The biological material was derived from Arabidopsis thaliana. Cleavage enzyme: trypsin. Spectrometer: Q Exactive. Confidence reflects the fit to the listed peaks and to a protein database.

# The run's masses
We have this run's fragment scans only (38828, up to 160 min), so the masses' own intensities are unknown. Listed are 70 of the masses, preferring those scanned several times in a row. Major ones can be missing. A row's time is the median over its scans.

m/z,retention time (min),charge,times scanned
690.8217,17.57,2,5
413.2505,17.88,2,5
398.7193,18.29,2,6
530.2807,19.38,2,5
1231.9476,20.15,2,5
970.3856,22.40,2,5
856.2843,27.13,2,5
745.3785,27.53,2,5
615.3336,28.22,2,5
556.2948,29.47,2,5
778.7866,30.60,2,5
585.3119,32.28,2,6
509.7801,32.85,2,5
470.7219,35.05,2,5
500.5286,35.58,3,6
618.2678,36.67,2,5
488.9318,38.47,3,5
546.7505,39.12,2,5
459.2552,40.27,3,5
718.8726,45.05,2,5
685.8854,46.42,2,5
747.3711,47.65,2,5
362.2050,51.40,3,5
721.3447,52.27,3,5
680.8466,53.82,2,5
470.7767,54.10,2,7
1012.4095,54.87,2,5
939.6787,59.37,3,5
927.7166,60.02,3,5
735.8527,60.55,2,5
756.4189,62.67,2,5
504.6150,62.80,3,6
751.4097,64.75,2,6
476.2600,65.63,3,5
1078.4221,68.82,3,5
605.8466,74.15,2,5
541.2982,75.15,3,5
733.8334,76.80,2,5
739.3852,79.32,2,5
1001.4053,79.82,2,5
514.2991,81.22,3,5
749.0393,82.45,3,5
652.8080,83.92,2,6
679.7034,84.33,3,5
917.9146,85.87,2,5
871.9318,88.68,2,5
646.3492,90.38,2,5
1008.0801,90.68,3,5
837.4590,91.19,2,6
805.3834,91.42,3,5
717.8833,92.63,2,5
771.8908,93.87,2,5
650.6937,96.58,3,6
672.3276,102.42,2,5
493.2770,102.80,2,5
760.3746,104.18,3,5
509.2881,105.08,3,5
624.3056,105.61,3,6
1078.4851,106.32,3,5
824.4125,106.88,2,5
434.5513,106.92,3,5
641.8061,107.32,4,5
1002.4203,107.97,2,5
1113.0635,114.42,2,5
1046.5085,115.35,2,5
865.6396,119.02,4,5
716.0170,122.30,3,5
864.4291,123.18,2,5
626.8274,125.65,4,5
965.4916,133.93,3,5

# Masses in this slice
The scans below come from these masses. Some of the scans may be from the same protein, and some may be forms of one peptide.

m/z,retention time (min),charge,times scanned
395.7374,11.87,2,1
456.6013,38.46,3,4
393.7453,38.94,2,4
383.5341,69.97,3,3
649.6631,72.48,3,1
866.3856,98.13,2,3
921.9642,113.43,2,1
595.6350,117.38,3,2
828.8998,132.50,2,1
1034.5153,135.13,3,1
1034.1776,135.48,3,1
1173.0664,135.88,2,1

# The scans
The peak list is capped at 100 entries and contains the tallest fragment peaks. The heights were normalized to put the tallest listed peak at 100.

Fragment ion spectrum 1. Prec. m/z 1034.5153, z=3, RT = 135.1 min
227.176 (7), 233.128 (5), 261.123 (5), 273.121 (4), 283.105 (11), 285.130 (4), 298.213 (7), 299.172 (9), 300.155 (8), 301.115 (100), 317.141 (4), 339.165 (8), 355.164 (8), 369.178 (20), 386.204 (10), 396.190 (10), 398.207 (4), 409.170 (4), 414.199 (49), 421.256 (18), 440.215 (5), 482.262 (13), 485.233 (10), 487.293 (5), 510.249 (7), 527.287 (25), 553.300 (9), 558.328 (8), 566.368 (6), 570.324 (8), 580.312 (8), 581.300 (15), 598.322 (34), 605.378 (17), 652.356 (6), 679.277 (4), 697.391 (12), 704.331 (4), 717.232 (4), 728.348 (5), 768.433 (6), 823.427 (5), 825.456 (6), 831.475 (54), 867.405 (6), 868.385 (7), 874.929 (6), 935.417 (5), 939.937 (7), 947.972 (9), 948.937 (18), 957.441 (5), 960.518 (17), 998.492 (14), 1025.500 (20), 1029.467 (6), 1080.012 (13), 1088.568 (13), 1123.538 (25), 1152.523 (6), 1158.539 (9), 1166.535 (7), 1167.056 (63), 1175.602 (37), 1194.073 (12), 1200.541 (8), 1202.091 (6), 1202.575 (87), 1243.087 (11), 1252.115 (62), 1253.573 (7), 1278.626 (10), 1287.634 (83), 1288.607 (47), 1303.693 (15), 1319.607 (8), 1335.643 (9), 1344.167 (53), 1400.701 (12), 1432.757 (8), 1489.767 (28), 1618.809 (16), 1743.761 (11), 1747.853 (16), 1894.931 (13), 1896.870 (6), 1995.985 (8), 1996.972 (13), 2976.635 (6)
Fragment annotation:
* 301.115 = b3
* 1202.575 = y21 2+
* 1287.634 = y23 2+
* 1167.056 = y20 2+
* 1252.115 = y22 2+
* 831.475 = y7
* 1344.167 = y24 2+
* 414.199 = b4
* 1175.602 = y10
* 598.322 = b6
* 1489.767 = y13
* 527.287 = b5
* 1123.538 = y19 2+
* 421.256 = y3
* 960.518 = y8
* 605.378 = y5
* 1747.853 = y15
* 1618.809 = y14
* 581.300 = b6-NH3
* 1303.693 = y11
* 998.492 = y17 2+
* 1894.931 = y16
* 1996.972 = y17 iso1
* 1080.012 = y18 2+
* 1088.568 = y9
* 697.391 = b7
* 1194.073 = y21-NH3 2+
* 1400.701 = y25 2+
* 283.105 = b3-H2O
* 1243.087 = y22-H2O 2+
* 1278.626 = y23-H2O 2+
* 386.204 = a4
* 396.190 = b4-H2O
* 1335.643 = b13-H2O
* 299.172 = int(GQL)
* 947.972 = y16 2+
* 1158.539 = y20-NH3 2+
* 580.312 = b6-H2O
* 570.324 = a6
* 1995.985 = y17
* 355.164 = int(QEP)
* 1432.757 = y12
* 227.176 = int(LL)
* 298.213 = int(LLA)
* 510.249 = b5-NH3
* 652.356 = y11 2+
* 768.433 = b8
* 273.121 = a3
First choice: DGQLLAVASSYTFEEGEKSQEPEAIFVR picked at isotope +1
P(correct): 99%
From: Mitotic checkpoint protein BUB3.1 (BUB3.1, Q9LJN8)

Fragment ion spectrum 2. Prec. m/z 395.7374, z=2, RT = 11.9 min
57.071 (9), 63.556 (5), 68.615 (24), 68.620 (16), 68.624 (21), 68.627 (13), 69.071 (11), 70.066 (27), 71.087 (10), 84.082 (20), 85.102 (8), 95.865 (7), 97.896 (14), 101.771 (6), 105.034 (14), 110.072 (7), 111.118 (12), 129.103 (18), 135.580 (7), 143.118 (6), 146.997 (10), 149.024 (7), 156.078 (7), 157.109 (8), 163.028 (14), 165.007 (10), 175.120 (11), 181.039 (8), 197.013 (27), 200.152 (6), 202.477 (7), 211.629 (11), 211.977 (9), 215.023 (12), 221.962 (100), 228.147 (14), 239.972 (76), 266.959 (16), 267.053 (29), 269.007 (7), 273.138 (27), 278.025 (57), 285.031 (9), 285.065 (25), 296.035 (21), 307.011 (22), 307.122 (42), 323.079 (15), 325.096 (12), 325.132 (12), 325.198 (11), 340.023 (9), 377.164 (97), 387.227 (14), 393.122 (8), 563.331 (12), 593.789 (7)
Fragment annotation:
* 70.066 = immonium P
* 387.227 = parent-NH3 2+
* 228.147 = b2
* 563.331 = y5
* 325.198 = b3
* 175.120 = y1
* 211.629 = b4 2+
* 157.109 = y1-H2O
* 200.152 = a2
First choice: RAPPPPR
P(correct): 90%
From: Copper transporter 5 (COPT5, Q93VM8)

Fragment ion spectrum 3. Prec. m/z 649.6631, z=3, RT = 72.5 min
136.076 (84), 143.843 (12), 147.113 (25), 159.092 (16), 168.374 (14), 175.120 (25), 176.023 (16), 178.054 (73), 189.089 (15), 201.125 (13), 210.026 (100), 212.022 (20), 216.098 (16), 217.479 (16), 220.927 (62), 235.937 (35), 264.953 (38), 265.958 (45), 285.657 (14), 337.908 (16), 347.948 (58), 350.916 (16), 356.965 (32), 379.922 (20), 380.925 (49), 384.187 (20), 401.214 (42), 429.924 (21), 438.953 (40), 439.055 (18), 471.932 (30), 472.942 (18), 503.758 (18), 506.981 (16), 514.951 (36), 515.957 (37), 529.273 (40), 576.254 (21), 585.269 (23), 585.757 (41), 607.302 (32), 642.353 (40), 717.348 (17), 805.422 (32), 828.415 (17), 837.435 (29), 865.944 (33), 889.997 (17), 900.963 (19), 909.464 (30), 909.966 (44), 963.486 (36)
Fragment annotation:
* 136.076 = immonium Y
* 909.966 = y16 2+ iso1
* 401.214 = y3
* 642.353 = y5
* 529.273 = y4
* 963.486 = y8
* 865.944 = y15 2+
* 805.422 = y6
* 909.464 = y16 2+
* 837.435 = y14 2+
* 175.120 = y1
* 384.187 = y3-NH3
* 216.098 = b3
First choice: GASGPERTQVGTYLQPER picked at isotope +1
P(correct): 99%
From: Mitotic checkpoint protein BUB3.1 (BUB3.1, Q9LJN8)

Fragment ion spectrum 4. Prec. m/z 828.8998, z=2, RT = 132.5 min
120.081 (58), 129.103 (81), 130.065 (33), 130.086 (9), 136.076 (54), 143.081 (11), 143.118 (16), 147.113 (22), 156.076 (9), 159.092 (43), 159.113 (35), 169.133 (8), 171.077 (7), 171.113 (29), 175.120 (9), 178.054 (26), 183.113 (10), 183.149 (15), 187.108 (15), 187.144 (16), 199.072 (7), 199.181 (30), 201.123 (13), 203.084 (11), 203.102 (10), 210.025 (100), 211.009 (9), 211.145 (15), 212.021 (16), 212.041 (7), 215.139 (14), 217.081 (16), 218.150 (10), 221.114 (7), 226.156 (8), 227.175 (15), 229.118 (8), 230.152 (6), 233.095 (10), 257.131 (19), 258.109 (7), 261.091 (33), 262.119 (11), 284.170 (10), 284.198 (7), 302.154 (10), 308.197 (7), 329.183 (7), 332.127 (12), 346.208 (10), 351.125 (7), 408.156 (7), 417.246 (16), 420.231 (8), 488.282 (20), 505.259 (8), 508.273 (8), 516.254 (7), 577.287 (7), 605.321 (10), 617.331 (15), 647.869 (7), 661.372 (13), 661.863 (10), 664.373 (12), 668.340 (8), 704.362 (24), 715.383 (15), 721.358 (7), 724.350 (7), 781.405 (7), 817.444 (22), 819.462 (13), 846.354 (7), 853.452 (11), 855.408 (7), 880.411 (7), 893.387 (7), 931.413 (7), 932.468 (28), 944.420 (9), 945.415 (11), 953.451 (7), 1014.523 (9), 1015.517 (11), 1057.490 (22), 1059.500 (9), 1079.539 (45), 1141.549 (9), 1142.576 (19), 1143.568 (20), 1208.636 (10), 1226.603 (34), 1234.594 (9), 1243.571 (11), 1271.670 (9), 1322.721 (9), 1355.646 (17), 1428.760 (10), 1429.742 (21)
Fragment annotation:
* 129.103 = y1-H2O
* 120.081 = immonium F
* 1079.539 = y10
* 1226.603 = y11
* 171.113 = b2
* 932.468 = y9
* 704.362 = y7
* 817.444 = y8
* 147.113 = y1
* 488.282 = y5
* 1355.646 = y12
* 417.246 = y4
* 143.118 = a2
* 617.331 = y6
* 201.123 = y2-NH3
* 332.127 = int(AME)
* 218.150 = y2
* 302.154 = b3
* 346.208 = y3
* 130.086 = y1-NH3
* 408.156 = int(MEF)
* 953.451 = b8
* 329.183 = y3-NH3
First choice: VAMEFFDLSEAAQAK
P(correct): 99%
From: Mitotic checkpoint protein BUB3.1 (BUB3.1, Q9LJN8)

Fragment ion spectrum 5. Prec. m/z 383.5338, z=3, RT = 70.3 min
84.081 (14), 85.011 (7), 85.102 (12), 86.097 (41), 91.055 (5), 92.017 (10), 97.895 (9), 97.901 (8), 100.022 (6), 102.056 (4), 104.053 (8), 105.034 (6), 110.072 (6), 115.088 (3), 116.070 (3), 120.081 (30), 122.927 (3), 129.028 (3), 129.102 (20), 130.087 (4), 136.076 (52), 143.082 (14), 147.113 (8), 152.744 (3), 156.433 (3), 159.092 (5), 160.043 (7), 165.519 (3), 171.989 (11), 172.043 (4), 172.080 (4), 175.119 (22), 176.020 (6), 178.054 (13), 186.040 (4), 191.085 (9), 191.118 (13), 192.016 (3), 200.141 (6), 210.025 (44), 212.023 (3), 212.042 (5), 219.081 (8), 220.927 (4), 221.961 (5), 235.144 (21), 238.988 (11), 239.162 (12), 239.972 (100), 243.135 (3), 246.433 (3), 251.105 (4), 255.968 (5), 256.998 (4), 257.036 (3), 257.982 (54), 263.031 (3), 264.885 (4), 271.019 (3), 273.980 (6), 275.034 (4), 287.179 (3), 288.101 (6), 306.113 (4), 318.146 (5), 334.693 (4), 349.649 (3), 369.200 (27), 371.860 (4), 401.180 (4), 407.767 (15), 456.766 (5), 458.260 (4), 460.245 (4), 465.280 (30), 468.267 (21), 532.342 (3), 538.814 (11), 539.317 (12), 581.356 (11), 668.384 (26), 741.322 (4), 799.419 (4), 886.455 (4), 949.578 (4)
Fragment annotation:
* 136.076 = immonium Y
* 86.097 = immonium L/I
* 369.200 = y3
* 668.384 = y6
* 175.119 = y1
* 468.267 = y4
* 235.144 = a2
* 581.356 = y5
* 104.053 = immonium M
* 110.072 = immonium H
* 288.101 = int(SMS-H2O)
* 886.455 = y8
* 306.113 = int(SMS)
* 334.693 = y6 2+
* 799.419 = y7
First choice: VYSMSLVGHR
P(correct): 99%
From: Mitotic checkpoint protein BUB3.1 (BUB3.1, Q9LJN8)

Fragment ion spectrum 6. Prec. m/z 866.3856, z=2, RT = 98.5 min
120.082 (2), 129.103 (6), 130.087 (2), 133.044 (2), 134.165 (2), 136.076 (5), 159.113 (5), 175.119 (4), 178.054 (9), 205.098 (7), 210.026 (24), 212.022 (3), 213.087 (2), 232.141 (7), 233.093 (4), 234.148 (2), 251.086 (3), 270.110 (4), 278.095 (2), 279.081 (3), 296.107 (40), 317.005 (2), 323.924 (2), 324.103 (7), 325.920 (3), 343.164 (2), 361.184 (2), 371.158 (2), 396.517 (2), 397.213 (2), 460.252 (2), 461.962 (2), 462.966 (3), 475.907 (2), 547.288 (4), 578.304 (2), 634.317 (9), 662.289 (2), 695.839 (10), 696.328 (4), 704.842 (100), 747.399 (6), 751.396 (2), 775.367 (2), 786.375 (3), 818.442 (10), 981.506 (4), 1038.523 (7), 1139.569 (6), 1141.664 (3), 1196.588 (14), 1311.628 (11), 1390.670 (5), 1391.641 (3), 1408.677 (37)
Fragment annotation:
* 704.842 = y14 2+
* 296.107 = a2
* 1408.677 = y14
* 1196.588 = y12
* 1311.628 = y13
* 818.442 = y8
* 695.839 = y14-H2O 2+
* 634.317 = y6
* 324.103 = b2
* 1038.523 = y10
* 232.141 = y2
* 747.399 = y7
* 1139.569 = y11
* 1390.670 = y14-H2O
* 136.076 = immonium Y
* 547.288 = y5
* 981.506 = y9
* 270.110 = int(PN[Deamidated]G)
* 175.119 = y1
* 696.328 = y14-NH3 2+
* 1391.641 = y14-NH3
* 786.375 = y15 2+
* 371.158 = int(PN[Deamidated]GT)
* 361.184 = y3
* 213.087 = int(PN[Deamidated])
* 133.044 = a1
* 460.252 = y4
First choice: C[Carbamidomethyl]YPN[Deamidated]GTGYALSSVEGR
P(correct): 99%
From: Mitotic checkpoint protein BUB3.1 (BUB3.1, Q9LJN8) (or a close relative)

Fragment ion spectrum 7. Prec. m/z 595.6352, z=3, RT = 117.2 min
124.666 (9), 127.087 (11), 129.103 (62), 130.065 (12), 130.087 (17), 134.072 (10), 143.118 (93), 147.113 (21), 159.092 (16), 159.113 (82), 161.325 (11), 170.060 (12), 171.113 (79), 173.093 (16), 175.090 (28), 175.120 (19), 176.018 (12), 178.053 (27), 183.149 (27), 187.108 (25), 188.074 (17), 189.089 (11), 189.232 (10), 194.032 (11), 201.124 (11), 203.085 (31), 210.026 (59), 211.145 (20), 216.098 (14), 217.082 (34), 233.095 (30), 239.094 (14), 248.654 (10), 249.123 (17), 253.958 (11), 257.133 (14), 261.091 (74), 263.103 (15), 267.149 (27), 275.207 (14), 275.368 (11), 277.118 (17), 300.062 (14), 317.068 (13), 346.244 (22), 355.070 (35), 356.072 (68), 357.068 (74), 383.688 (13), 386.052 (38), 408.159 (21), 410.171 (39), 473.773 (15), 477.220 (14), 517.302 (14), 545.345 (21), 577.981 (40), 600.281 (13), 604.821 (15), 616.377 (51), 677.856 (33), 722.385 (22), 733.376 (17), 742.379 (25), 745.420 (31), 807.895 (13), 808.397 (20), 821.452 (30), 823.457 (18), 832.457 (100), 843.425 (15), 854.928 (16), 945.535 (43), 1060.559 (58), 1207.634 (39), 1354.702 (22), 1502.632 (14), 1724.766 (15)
Relative to scan 4, this peptide measures about 128.10 Da heavier. The peaks in common include that scan's b2 and y1. Moved by the same mass: that scan's y2 to 346.244 (y3 here), y4 to 545.345 (y5 here), y5 to 616.377 (y6 here), y6 to 745.420 (y7 here), y7 to 832.457 (y8 here).
Fragment annotation:
* 832.457 = y8
* 143.118 = a2
* 171.113 = b2
* 129.103 = y1-H2O
* 1060.559 = y10
* 616.377 = y6
* 945.535 = y9
* 1207.634 = y11
* 410.171 = int(FFD)
* 677.856 = y12 2+
* 745.420 = y7
* 742.379 = y13 2+
* 346.244 = y3
* 1354.702 = y12
* 545.345 = y5
* 147.113 = y1
* 408.159 = int(MEF)
* 808.397 = y14 2+ iso1
* 733.376 = y13-H2O 2+
* 130.087 = y1-NH3
* 843.425 = y15 2+
* 275.207 = y2
* 807.895 = y14 2+
First choice: VAMEFFDLSEAAQAKK
P(correct): 99%
From: Mitotic checkpoint protein BUB3.1 (BUB3.1, Q9LJN8)

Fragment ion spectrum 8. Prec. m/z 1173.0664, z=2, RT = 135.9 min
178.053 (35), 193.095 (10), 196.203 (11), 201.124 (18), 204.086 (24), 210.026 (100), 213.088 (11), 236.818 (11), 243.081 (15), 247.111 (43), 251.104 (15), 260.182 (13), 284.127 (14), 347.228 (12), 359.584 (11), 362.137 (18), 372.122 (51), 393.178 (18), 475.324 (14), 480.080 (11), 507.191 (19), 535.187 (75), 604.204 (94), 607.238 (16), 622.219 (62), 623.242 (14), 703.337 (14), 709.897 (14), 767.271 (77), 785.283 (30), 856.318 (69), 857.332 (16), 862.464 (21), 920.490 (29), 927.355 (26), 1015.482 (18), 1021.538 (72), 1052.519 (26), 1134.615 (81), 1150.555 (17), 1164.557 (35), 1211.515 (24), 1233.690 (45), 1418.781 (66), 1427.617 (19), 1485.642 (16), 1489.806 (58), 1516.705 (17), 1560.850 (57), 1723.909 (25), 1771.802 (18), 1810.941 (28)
Fragment annotation:
* 604.204 = b5-H2O
* 1134.615 = y10
* 767.271 = b6-H2O
* 535.187 = b4
* 1021.538 = y9
* 856.318 = b7
* 1418.781 = y13
* 622.219 = b5
* 1489.806 = y14
* 1560.850 = y15
* 372.122 = b3
* 1233.690 = y11
* 1164.557 = parent-NH3 2+
* 785.283 = b6
* 920.490 = y8
* 1810.941 = y17
* 927.355 = b8
* 1723.909 = y16
* 1211.515 = b11
* 862.464 = y16 2+
* 507.191 = a4
* 201.124 = int(TV)
* 393.178 = int(SYAA)
* 251.104 = int(YS)
* 243.081 = b2
* 475.324 = y4
* 709.897 = y13 2+
* 347.228 = y3
First choice: C[Pyro-carbamidomethyl]VEYSYAAGQVITGSWDKTVK
P(correct): 75%
From: Mitotic checkpoint protein BUB3.1 (BUB3.1, Q9LJN8), if the peptide is right

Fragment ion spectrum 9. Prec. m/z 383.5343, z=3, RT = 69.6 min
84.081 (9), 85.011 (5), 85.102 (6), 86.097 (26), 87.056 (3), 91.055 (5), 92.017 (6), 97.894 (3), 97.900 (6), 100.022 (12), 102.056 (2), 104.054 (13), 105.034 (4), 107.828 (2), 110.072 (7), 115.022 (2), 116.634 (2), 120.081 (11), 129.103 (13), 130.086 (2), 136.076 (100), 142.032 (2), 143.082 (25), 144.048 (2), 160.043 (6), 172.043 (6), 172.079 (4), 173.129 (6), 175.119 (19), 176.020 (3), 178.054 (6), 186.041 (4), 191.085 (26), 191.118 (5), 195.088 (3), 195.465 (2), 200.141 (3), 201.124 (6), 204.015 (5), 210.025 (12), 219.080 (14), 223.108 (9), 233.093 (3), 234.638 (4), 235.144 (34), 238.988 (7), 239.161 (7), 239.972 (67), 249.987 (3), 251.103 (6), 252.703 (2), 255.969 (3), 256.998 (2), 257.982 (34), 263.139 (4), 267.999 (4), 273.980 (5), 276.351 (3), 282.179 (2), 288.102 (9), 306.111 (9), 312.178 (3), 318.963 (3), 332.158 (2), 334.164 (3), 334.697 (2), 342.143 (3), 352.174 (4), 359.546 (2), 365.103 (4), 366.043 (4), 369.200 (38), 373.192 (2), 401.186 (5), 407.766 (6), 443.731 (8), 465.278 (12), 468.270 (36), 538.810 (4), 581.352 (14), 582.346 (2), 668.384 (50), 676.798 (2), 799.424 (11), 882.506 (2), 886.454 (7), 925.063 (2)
The same precursor as scan 5. Recurring here: scan 5's y1, y3, y4, y5, y6, y6 2+, y7 and y8.
Fragment annotation:
* 136.076 = immonium Y
* 668.384 = y6
* 369.200 = y3
* 468.270 = y4
* 235.144 = a2
* 86.097 = immonium L/I
* 191.085 = int(SM-CO)
* 175.119 = y1
* 219.080 = int(SM)
* 581.352 = y5
* 104.054 = immonium M
* 799.424 = y7
* 223.108 = int(YS-CO)
* 288.102 = int(SMS-H2O)
* 306.111 = int(SMS)
* 443.731 = y8 2+
* 886.454 = y8
* 110.072 = immonium H
* 251.103 = int(YS)
* 173.129 = int(SL-CO)
* 201.124 = int(SL)
* 234.638 = y4 2+
* 263.139 = b2
* 352.174 = y3-NH3
* 312.178 = y2
* 233.093 = int(YS-H2O)
* 195.088 = int(GH)
* 332.158 = b3-H2O
* 334.697 = y6 2+
First choice: VYSMSLVGHR
P(correct): 99%
From: Mitotic checkpoint protein BUB3.1 (BUB3.1, Q9LJN8)

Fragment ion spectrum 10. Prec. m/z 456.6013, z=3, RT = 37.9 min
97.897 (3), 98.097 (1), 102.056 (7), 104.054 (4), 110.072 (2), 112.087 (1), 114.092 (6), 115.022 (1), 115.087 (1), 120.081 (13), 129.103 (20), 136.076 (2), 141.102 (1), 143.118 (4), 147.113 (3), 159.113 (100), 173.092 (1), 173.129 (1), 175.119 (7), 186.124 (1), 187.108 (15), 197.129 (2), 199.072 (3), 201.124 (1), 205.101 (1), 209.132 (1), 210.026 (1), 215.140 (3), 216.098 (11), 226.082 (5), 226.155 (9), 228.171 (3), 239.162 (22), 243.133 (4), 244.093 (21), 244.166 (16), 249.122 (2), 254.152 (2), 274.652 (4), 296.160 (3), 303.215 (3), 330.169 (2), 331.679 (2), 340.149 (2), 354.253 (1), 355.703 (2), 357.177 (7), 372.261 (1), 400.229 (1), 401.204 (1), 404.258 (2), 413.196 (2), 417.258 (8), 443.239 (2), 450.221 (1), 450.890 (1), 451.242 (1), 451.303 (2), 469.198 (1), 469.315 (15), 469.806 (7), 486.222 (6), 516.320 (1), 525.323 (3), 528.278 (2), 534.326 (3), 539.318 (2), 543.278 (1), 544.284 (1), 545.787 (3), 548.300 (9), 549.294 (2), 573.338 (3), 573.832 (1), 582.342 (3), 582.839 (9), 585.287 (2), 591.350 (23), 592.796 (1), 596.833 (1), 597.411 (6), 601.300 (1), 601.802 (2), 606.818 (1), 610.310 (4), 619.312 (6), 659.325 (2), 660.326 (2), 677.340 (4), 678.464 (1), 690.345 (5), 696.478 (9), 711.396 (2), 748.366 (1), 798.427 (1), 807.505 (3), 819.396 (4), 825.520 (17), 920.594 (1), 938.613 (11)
Fragment annotation:
* 159.113 = a2
* 591.350 = y10 2+
* 244.093 = int(NE)
* 129.103 = y1-H2O
* 825.520 = y7
* 244.166 = y2
* 469.315 = y4
* 187.108 = b2
* 216.098 = int(NE-CO)
* 938.613 = y8
* 226.155 = y2-H2O
* 582.839 = y10-NH3 2+
* 696.478 = y6
* 469.806 = y8 2+
* 102.056 = immonium E
* 357.177 = int(NEI)
* 597.411 = y5
* 486.222 = int(NEIE)
* 226.082 = int(NE-H2O)
* 243.133 = int(EI)
* 525.323 = y9-H2O 2+
* 534.326 = y9 2+
* 807.505 = y7-H2O
* 215.140 = int(EI-CO)
* 228.171 = int(VK)
* 582.342 = y10-H2O 2+
* 147.113 = y1
* 451.303 = y4-H2O
* 404.258 = y7-H2O 2+
* 920.594 = y8-H2O
* 354.253 = y3-H2O
* 372.261 = y3
* 543.278 = b5
First choice: SVNEIEVKPKPK
P(correct): 99%
From: Mitotic checkpoint protein BUB3.1 (BUB3.1, Q9LJN8) (or a close relative)

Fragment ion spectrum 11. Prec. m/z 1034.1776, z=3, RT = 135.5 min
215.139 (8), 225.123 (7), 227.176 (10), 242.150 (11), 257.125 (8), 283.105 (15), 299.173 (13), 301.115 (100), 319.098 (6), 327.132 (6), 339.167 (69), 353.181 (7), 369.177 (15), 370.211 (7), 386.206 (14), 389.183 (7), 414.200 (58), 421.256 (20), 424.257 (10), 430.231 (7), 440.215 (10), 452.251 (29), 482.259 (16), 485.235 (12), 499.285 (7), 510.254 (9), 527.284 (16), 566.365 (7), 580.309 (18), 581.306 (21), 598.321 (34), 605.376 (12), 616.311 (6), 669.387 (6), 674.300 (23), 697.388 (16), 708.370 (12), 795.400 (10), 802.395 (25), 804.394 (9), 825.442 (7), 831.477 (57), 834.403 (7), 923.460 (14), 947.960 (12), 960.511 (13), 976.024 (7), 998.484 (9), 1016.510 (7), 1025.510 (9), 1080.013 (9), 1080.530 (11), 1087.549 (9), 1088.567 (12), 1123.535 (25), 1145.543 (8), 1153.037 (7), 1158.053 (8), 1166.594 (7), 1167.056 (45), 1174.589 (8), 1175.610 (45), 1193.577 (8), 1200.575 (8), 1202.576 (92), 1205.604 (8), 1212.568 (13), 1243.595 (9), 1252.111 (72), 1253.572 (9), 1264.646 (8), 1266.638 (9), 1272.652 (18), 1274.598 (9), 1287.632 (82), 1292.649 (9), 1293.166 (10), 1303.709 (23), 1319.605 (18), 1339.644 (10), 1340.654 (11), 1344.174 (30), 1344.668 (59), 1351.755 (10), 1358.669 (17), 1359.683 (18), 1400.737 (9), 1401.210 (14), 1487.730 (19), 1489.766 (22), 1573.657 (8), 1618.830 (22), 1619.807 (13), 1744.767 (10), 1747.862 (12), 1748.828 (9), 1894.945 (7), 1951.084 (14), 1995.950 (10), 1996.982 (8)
Fragment annotation:
* 301.115 = b3
* 1202.576 = y21 2+
* 1287.632 = y23 2+
* 1252.111 = y22 2+
* 1344.668 = y24 2+ iso1
* 414.200 = b4
* 831.477 = y7
* 1167.056 = y20 2+
* 1175.610 = y10
* 598.321 = b6
* 1344.174 = y24 2+
* 1123.535 = y19 2+
* 1303.709 = y11
* 1618.830 = y14
* 1489.766 = y13
* 421.256 = y3
* 580.309 = b6-H2O
* 697.388 = b7
* 527.284 = b5
* 283.105 = b3-H2O
* 386.206 = a4
* 960.511 = y8
* 299.173 = int(GQL)
* 605.376 = y5
* 708.370 = y12-NH3 2+
* 1088.567 = y9
* 947.960 = y16 2+
* 1747.862 = y15
* 1340.654 = b25 2+
* 242.150 = int(QL)
* 227.176 = int(LL)
* 1995.950 = y17
* 510.254 = b5-NH3
* 1087.549 = b11-H2O
* 1080.013 = y18 2+
* 998.484 = y17 2+
* 1243.595 = y22-NH3 2+
* 1193.577 = y21-H2O 2+
* 1158.053 = y20-H2O 2+
* 1894.945 = y16
First choice: DGQLLAVASSYTFEEGEKSQEPEAIFVR
P(correct): 99%
From: Mitotic checkpoint protein BUB3.1 (BUB3.1, Q9LJN8)

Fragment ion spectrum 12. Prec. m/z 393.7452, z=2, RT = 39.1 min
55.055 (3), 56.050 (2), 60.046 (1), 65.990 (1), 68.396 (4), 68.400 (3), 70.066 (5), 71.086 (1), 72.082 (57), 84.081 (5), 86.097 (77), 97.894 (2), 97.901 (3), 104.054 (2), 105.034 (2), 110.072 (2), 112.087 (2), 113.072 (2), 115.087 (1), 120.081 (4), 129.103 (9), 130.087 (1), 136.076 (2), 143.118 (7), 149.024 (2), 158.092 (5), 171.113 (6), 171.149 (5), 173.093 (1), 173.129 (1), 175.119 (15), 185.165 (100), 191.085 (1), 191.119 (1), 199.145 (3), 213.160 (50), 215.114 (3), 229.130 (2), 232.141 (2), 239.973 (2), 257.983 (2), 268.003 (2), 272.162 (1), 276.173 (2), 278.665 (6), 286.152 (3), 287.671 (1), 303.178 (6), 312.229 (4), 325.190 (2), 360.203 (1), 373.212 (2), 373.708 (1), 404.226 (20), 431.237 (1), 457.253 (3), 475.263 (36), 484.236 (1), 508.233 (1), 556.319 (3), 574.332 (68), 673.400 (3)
Fragment annotation:
* 185.165 = a2
* 86.097 = immonium L/I
* 574.332 = y6
* 72.082 = immonium V
* 213.160 = b2
* 475.263 = y5
* 404.226 = y4
* 175.119 = y1
* 143.118 = int(VA-CO)
* 303.178 = y3
* 171.113 = int(VA)
* 278.665 = y6-H2O 2+
* 171.149 = int(VV-CO)
* 158.092 = y1-NH3
* 312.229 = b3
* 556.319 = y6-H2O
* 215.114 = y2-NH3
* 286.152 = y3-NH3
* 673.400 = y7
* 199.145 = int(VV)
* 457.253 = y5-H2O
* 232.141 = y2
* 229.130 = y5-H2O 2+
* 112.087 = immonium R-NH3
* 272.162 = int(VAT)
* 287.671 = y6 2+
* 173.093 = int(AT)
First choice: LVVATAGR
P(correct): 99%
From: Mitotic checkpoint protein BUB3.1 (BUB3.1, Q9LJN8) (or a close relative)

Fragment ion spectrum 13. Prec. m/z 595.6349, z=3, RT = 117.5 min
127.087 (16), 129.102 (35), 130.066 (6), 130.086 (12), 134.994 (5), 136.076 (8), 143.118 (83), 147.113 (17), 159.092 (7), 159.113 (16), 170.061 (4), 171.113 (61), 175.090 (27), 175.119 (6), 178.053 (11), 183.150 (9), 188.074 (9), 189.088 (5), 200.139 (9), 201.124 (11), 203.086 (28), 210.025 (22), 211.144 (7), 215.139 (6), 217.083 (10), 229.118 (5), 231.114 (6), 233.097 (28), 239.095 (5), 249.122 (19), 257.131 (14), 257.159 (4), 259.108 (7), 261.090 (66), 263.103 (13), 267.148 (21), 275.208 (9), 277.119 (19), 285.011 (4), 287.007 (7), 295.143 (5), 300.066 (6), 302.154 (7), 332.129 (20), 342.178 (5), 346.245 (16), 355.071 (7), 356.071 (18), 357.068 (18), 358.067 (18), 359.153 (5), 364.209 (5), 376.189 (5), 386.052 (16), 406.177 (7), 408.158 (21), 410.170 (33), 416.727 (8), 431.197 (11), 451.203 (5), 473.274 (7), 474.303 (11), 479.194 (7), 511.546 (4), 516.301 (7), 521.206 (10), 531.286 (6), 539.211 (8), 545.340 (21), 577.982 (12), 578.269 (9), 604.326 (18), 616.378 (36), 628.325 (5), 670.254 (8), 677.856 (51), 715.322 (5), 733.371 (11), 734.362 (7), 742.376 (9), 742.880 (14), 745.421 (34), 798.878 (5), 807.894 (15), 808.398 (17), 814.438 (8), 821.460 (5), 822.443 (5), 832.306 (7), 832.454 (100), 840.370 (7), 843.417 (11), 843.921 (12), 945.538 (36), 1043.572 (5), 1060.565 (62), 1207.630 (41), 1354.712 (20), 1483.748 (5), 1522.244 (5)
The same precursor as scan 7 and at about the same time. The peaks in common include scan 7's y9, y10, y11, y12, y12 2+, y13 2+, y14 2+ and y15 2+.
Fragment annotation:
* 832.454 = y8
* 143.118 = a2
* 261.090 = int(ME)
* 1060.565 = y10
* 171.113 = b2
* 677.856 = y12 2+
* 1207.630 = y11
* 945.538 = y9
* 616.378 = y6
* 129.102 = y1-H2O
* 745.421 = y7
* 410.170 = int(FFD)
* 203.086 = int(AM)
* 233.097 = int(ME-CO)
* 175.090 = int(AM-CO)
* 408.158 = int(MEF)
* 545.340 = y5
* 267.148 = int(FF-CO)
* 1354.712 = y12
* 332.129 = int(AME)
* 249.122 = int(EF-CO)
* 277.119 = int(EF)
* 604.326 = y11 2+
* 147.113 = y1
* 808.398 = y14 2+ iso1
* 346.245 = y3
* 807.894 = y14 2+
* 742.880 = y13 2+ iso1
* 263.103 = int(FD)
* 843.921 = y15 2+ iso1
* 130.086 = y1-NH3
* 201.124 = int(LS)
* 733.371 = y13-H2O 2+
* 431.197 = b4
* 843.417 = y15 2+
* 474.303 = y4
* 217.083 = int(SE)
* 742.376 = y13 2+
* 200.139 = int(AK)
* 578.269 = b5
* 275.208 = y2
* 814.438 = y8-H2O
* 539.211 = int(EFFD)
* 416.727 = y8 2+
* 473.274 = y9 2+
* 479.194 = int(AMEF)
* 302.154 = b3
* 259.108 = int(EF-H2O)
* 342.178 = int(AAQA)
* 376.189 = int(FDL)
* 1483.748 = y13
* 189.088 = int(SE-CO)
* 364.209 = y7-H2O 2+
* 295.143 = int(FF)
* 229.118 = int(DL)
First choice: VAMEFFDLSEAAQAKK
P(correct): 99%
From: Mitotic checkpoint protein BUB3.1 (BUB3.1, Q9LJN8)

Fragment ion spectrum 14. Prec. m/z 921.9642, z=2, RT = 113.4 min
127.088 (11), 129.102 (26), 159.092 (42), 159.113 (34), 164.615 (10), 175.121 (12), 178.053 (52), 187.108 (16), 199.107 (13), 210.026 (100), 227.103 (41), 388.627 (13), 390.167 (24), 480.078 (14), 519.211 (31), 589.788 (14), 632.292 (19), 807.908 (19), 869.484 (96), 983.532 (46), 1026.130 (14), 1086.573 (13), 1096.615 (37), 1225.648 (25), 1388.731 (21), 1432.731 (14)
Fragment annotation:
* 869.484 = y7
* 983.532 = y8
* 1096.615 = y9
* 519.211 = int(PEYE)
* 1225.648 = y10
* 390.167 = int(PEY)
* 1388.731 = y11
* 632.292 = int(PEYEL)
* 807.908 = y13 2+
* 175.121 = y1
First choice: EVPEYELNPQELQVR
P(correct): 99%
From: Protein kinase domain-containing protein (C24_LOCUS9447, A0A5S9X3C6)

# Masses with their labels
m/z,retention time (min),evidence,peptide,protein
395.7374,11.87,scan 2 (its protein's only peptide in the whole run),RAPPPPR,COPT5 (rests on one peptide)
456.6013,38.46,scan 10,SVNEIEVKPKPK,BUB3.1 (or a close relative)
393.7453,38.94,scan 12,LVVATAGR,BUB3.1 (or a close relative)
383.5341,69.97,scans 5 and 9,VYSMSLVGHR,BUB3.1
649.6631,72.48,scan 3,GASGPERTQVGTYLQPER picked at isotope +1,BUB3.1
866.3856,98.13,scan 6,C[Carbamidomethyl]YPN[Deamidated]GTGYALSSVEGR,BUB3.1 (or a close relative)
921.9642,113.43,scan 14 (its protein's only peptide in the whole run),EVPEYELNPQELQVR,Protein kinase domain-containing protein (A0A5S9X3C6) (rests on one peptide)
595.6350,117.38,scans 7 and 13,VAMEFFDLSEAAQAKK,BUB3.1
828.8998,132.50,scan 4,VAMEFFDLSEAAQAK,BUB3.1
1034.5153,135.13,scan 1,DGQLLAVASSYTFEEGEKSQEPEAIFVR picked at isotope +1,BUB3.1
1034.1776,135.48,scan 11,DGQLLAVASSYTFEEGEKSQEPEAIFVR,BUB3.1
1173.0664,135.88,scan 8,C[Pyro-carbamidomethyl]VEYSYAAGQVITGSWDKTVK (uncertain),"BUB3.1, if the peptide is right"

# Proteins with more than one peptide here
- Scans 1, 3, 4, 5, 6, 7, 9, 10, 11, 12 and 13: 8 peptides of Mitotic checkpoint protein BUB3.1 (BUB3.1, Q9LJN8). These scans cover residues 129-164, 194-225 and 294-333 of its 340 residues. 3 of the peptides could also come from a close relative. Scan 8 may belong here too.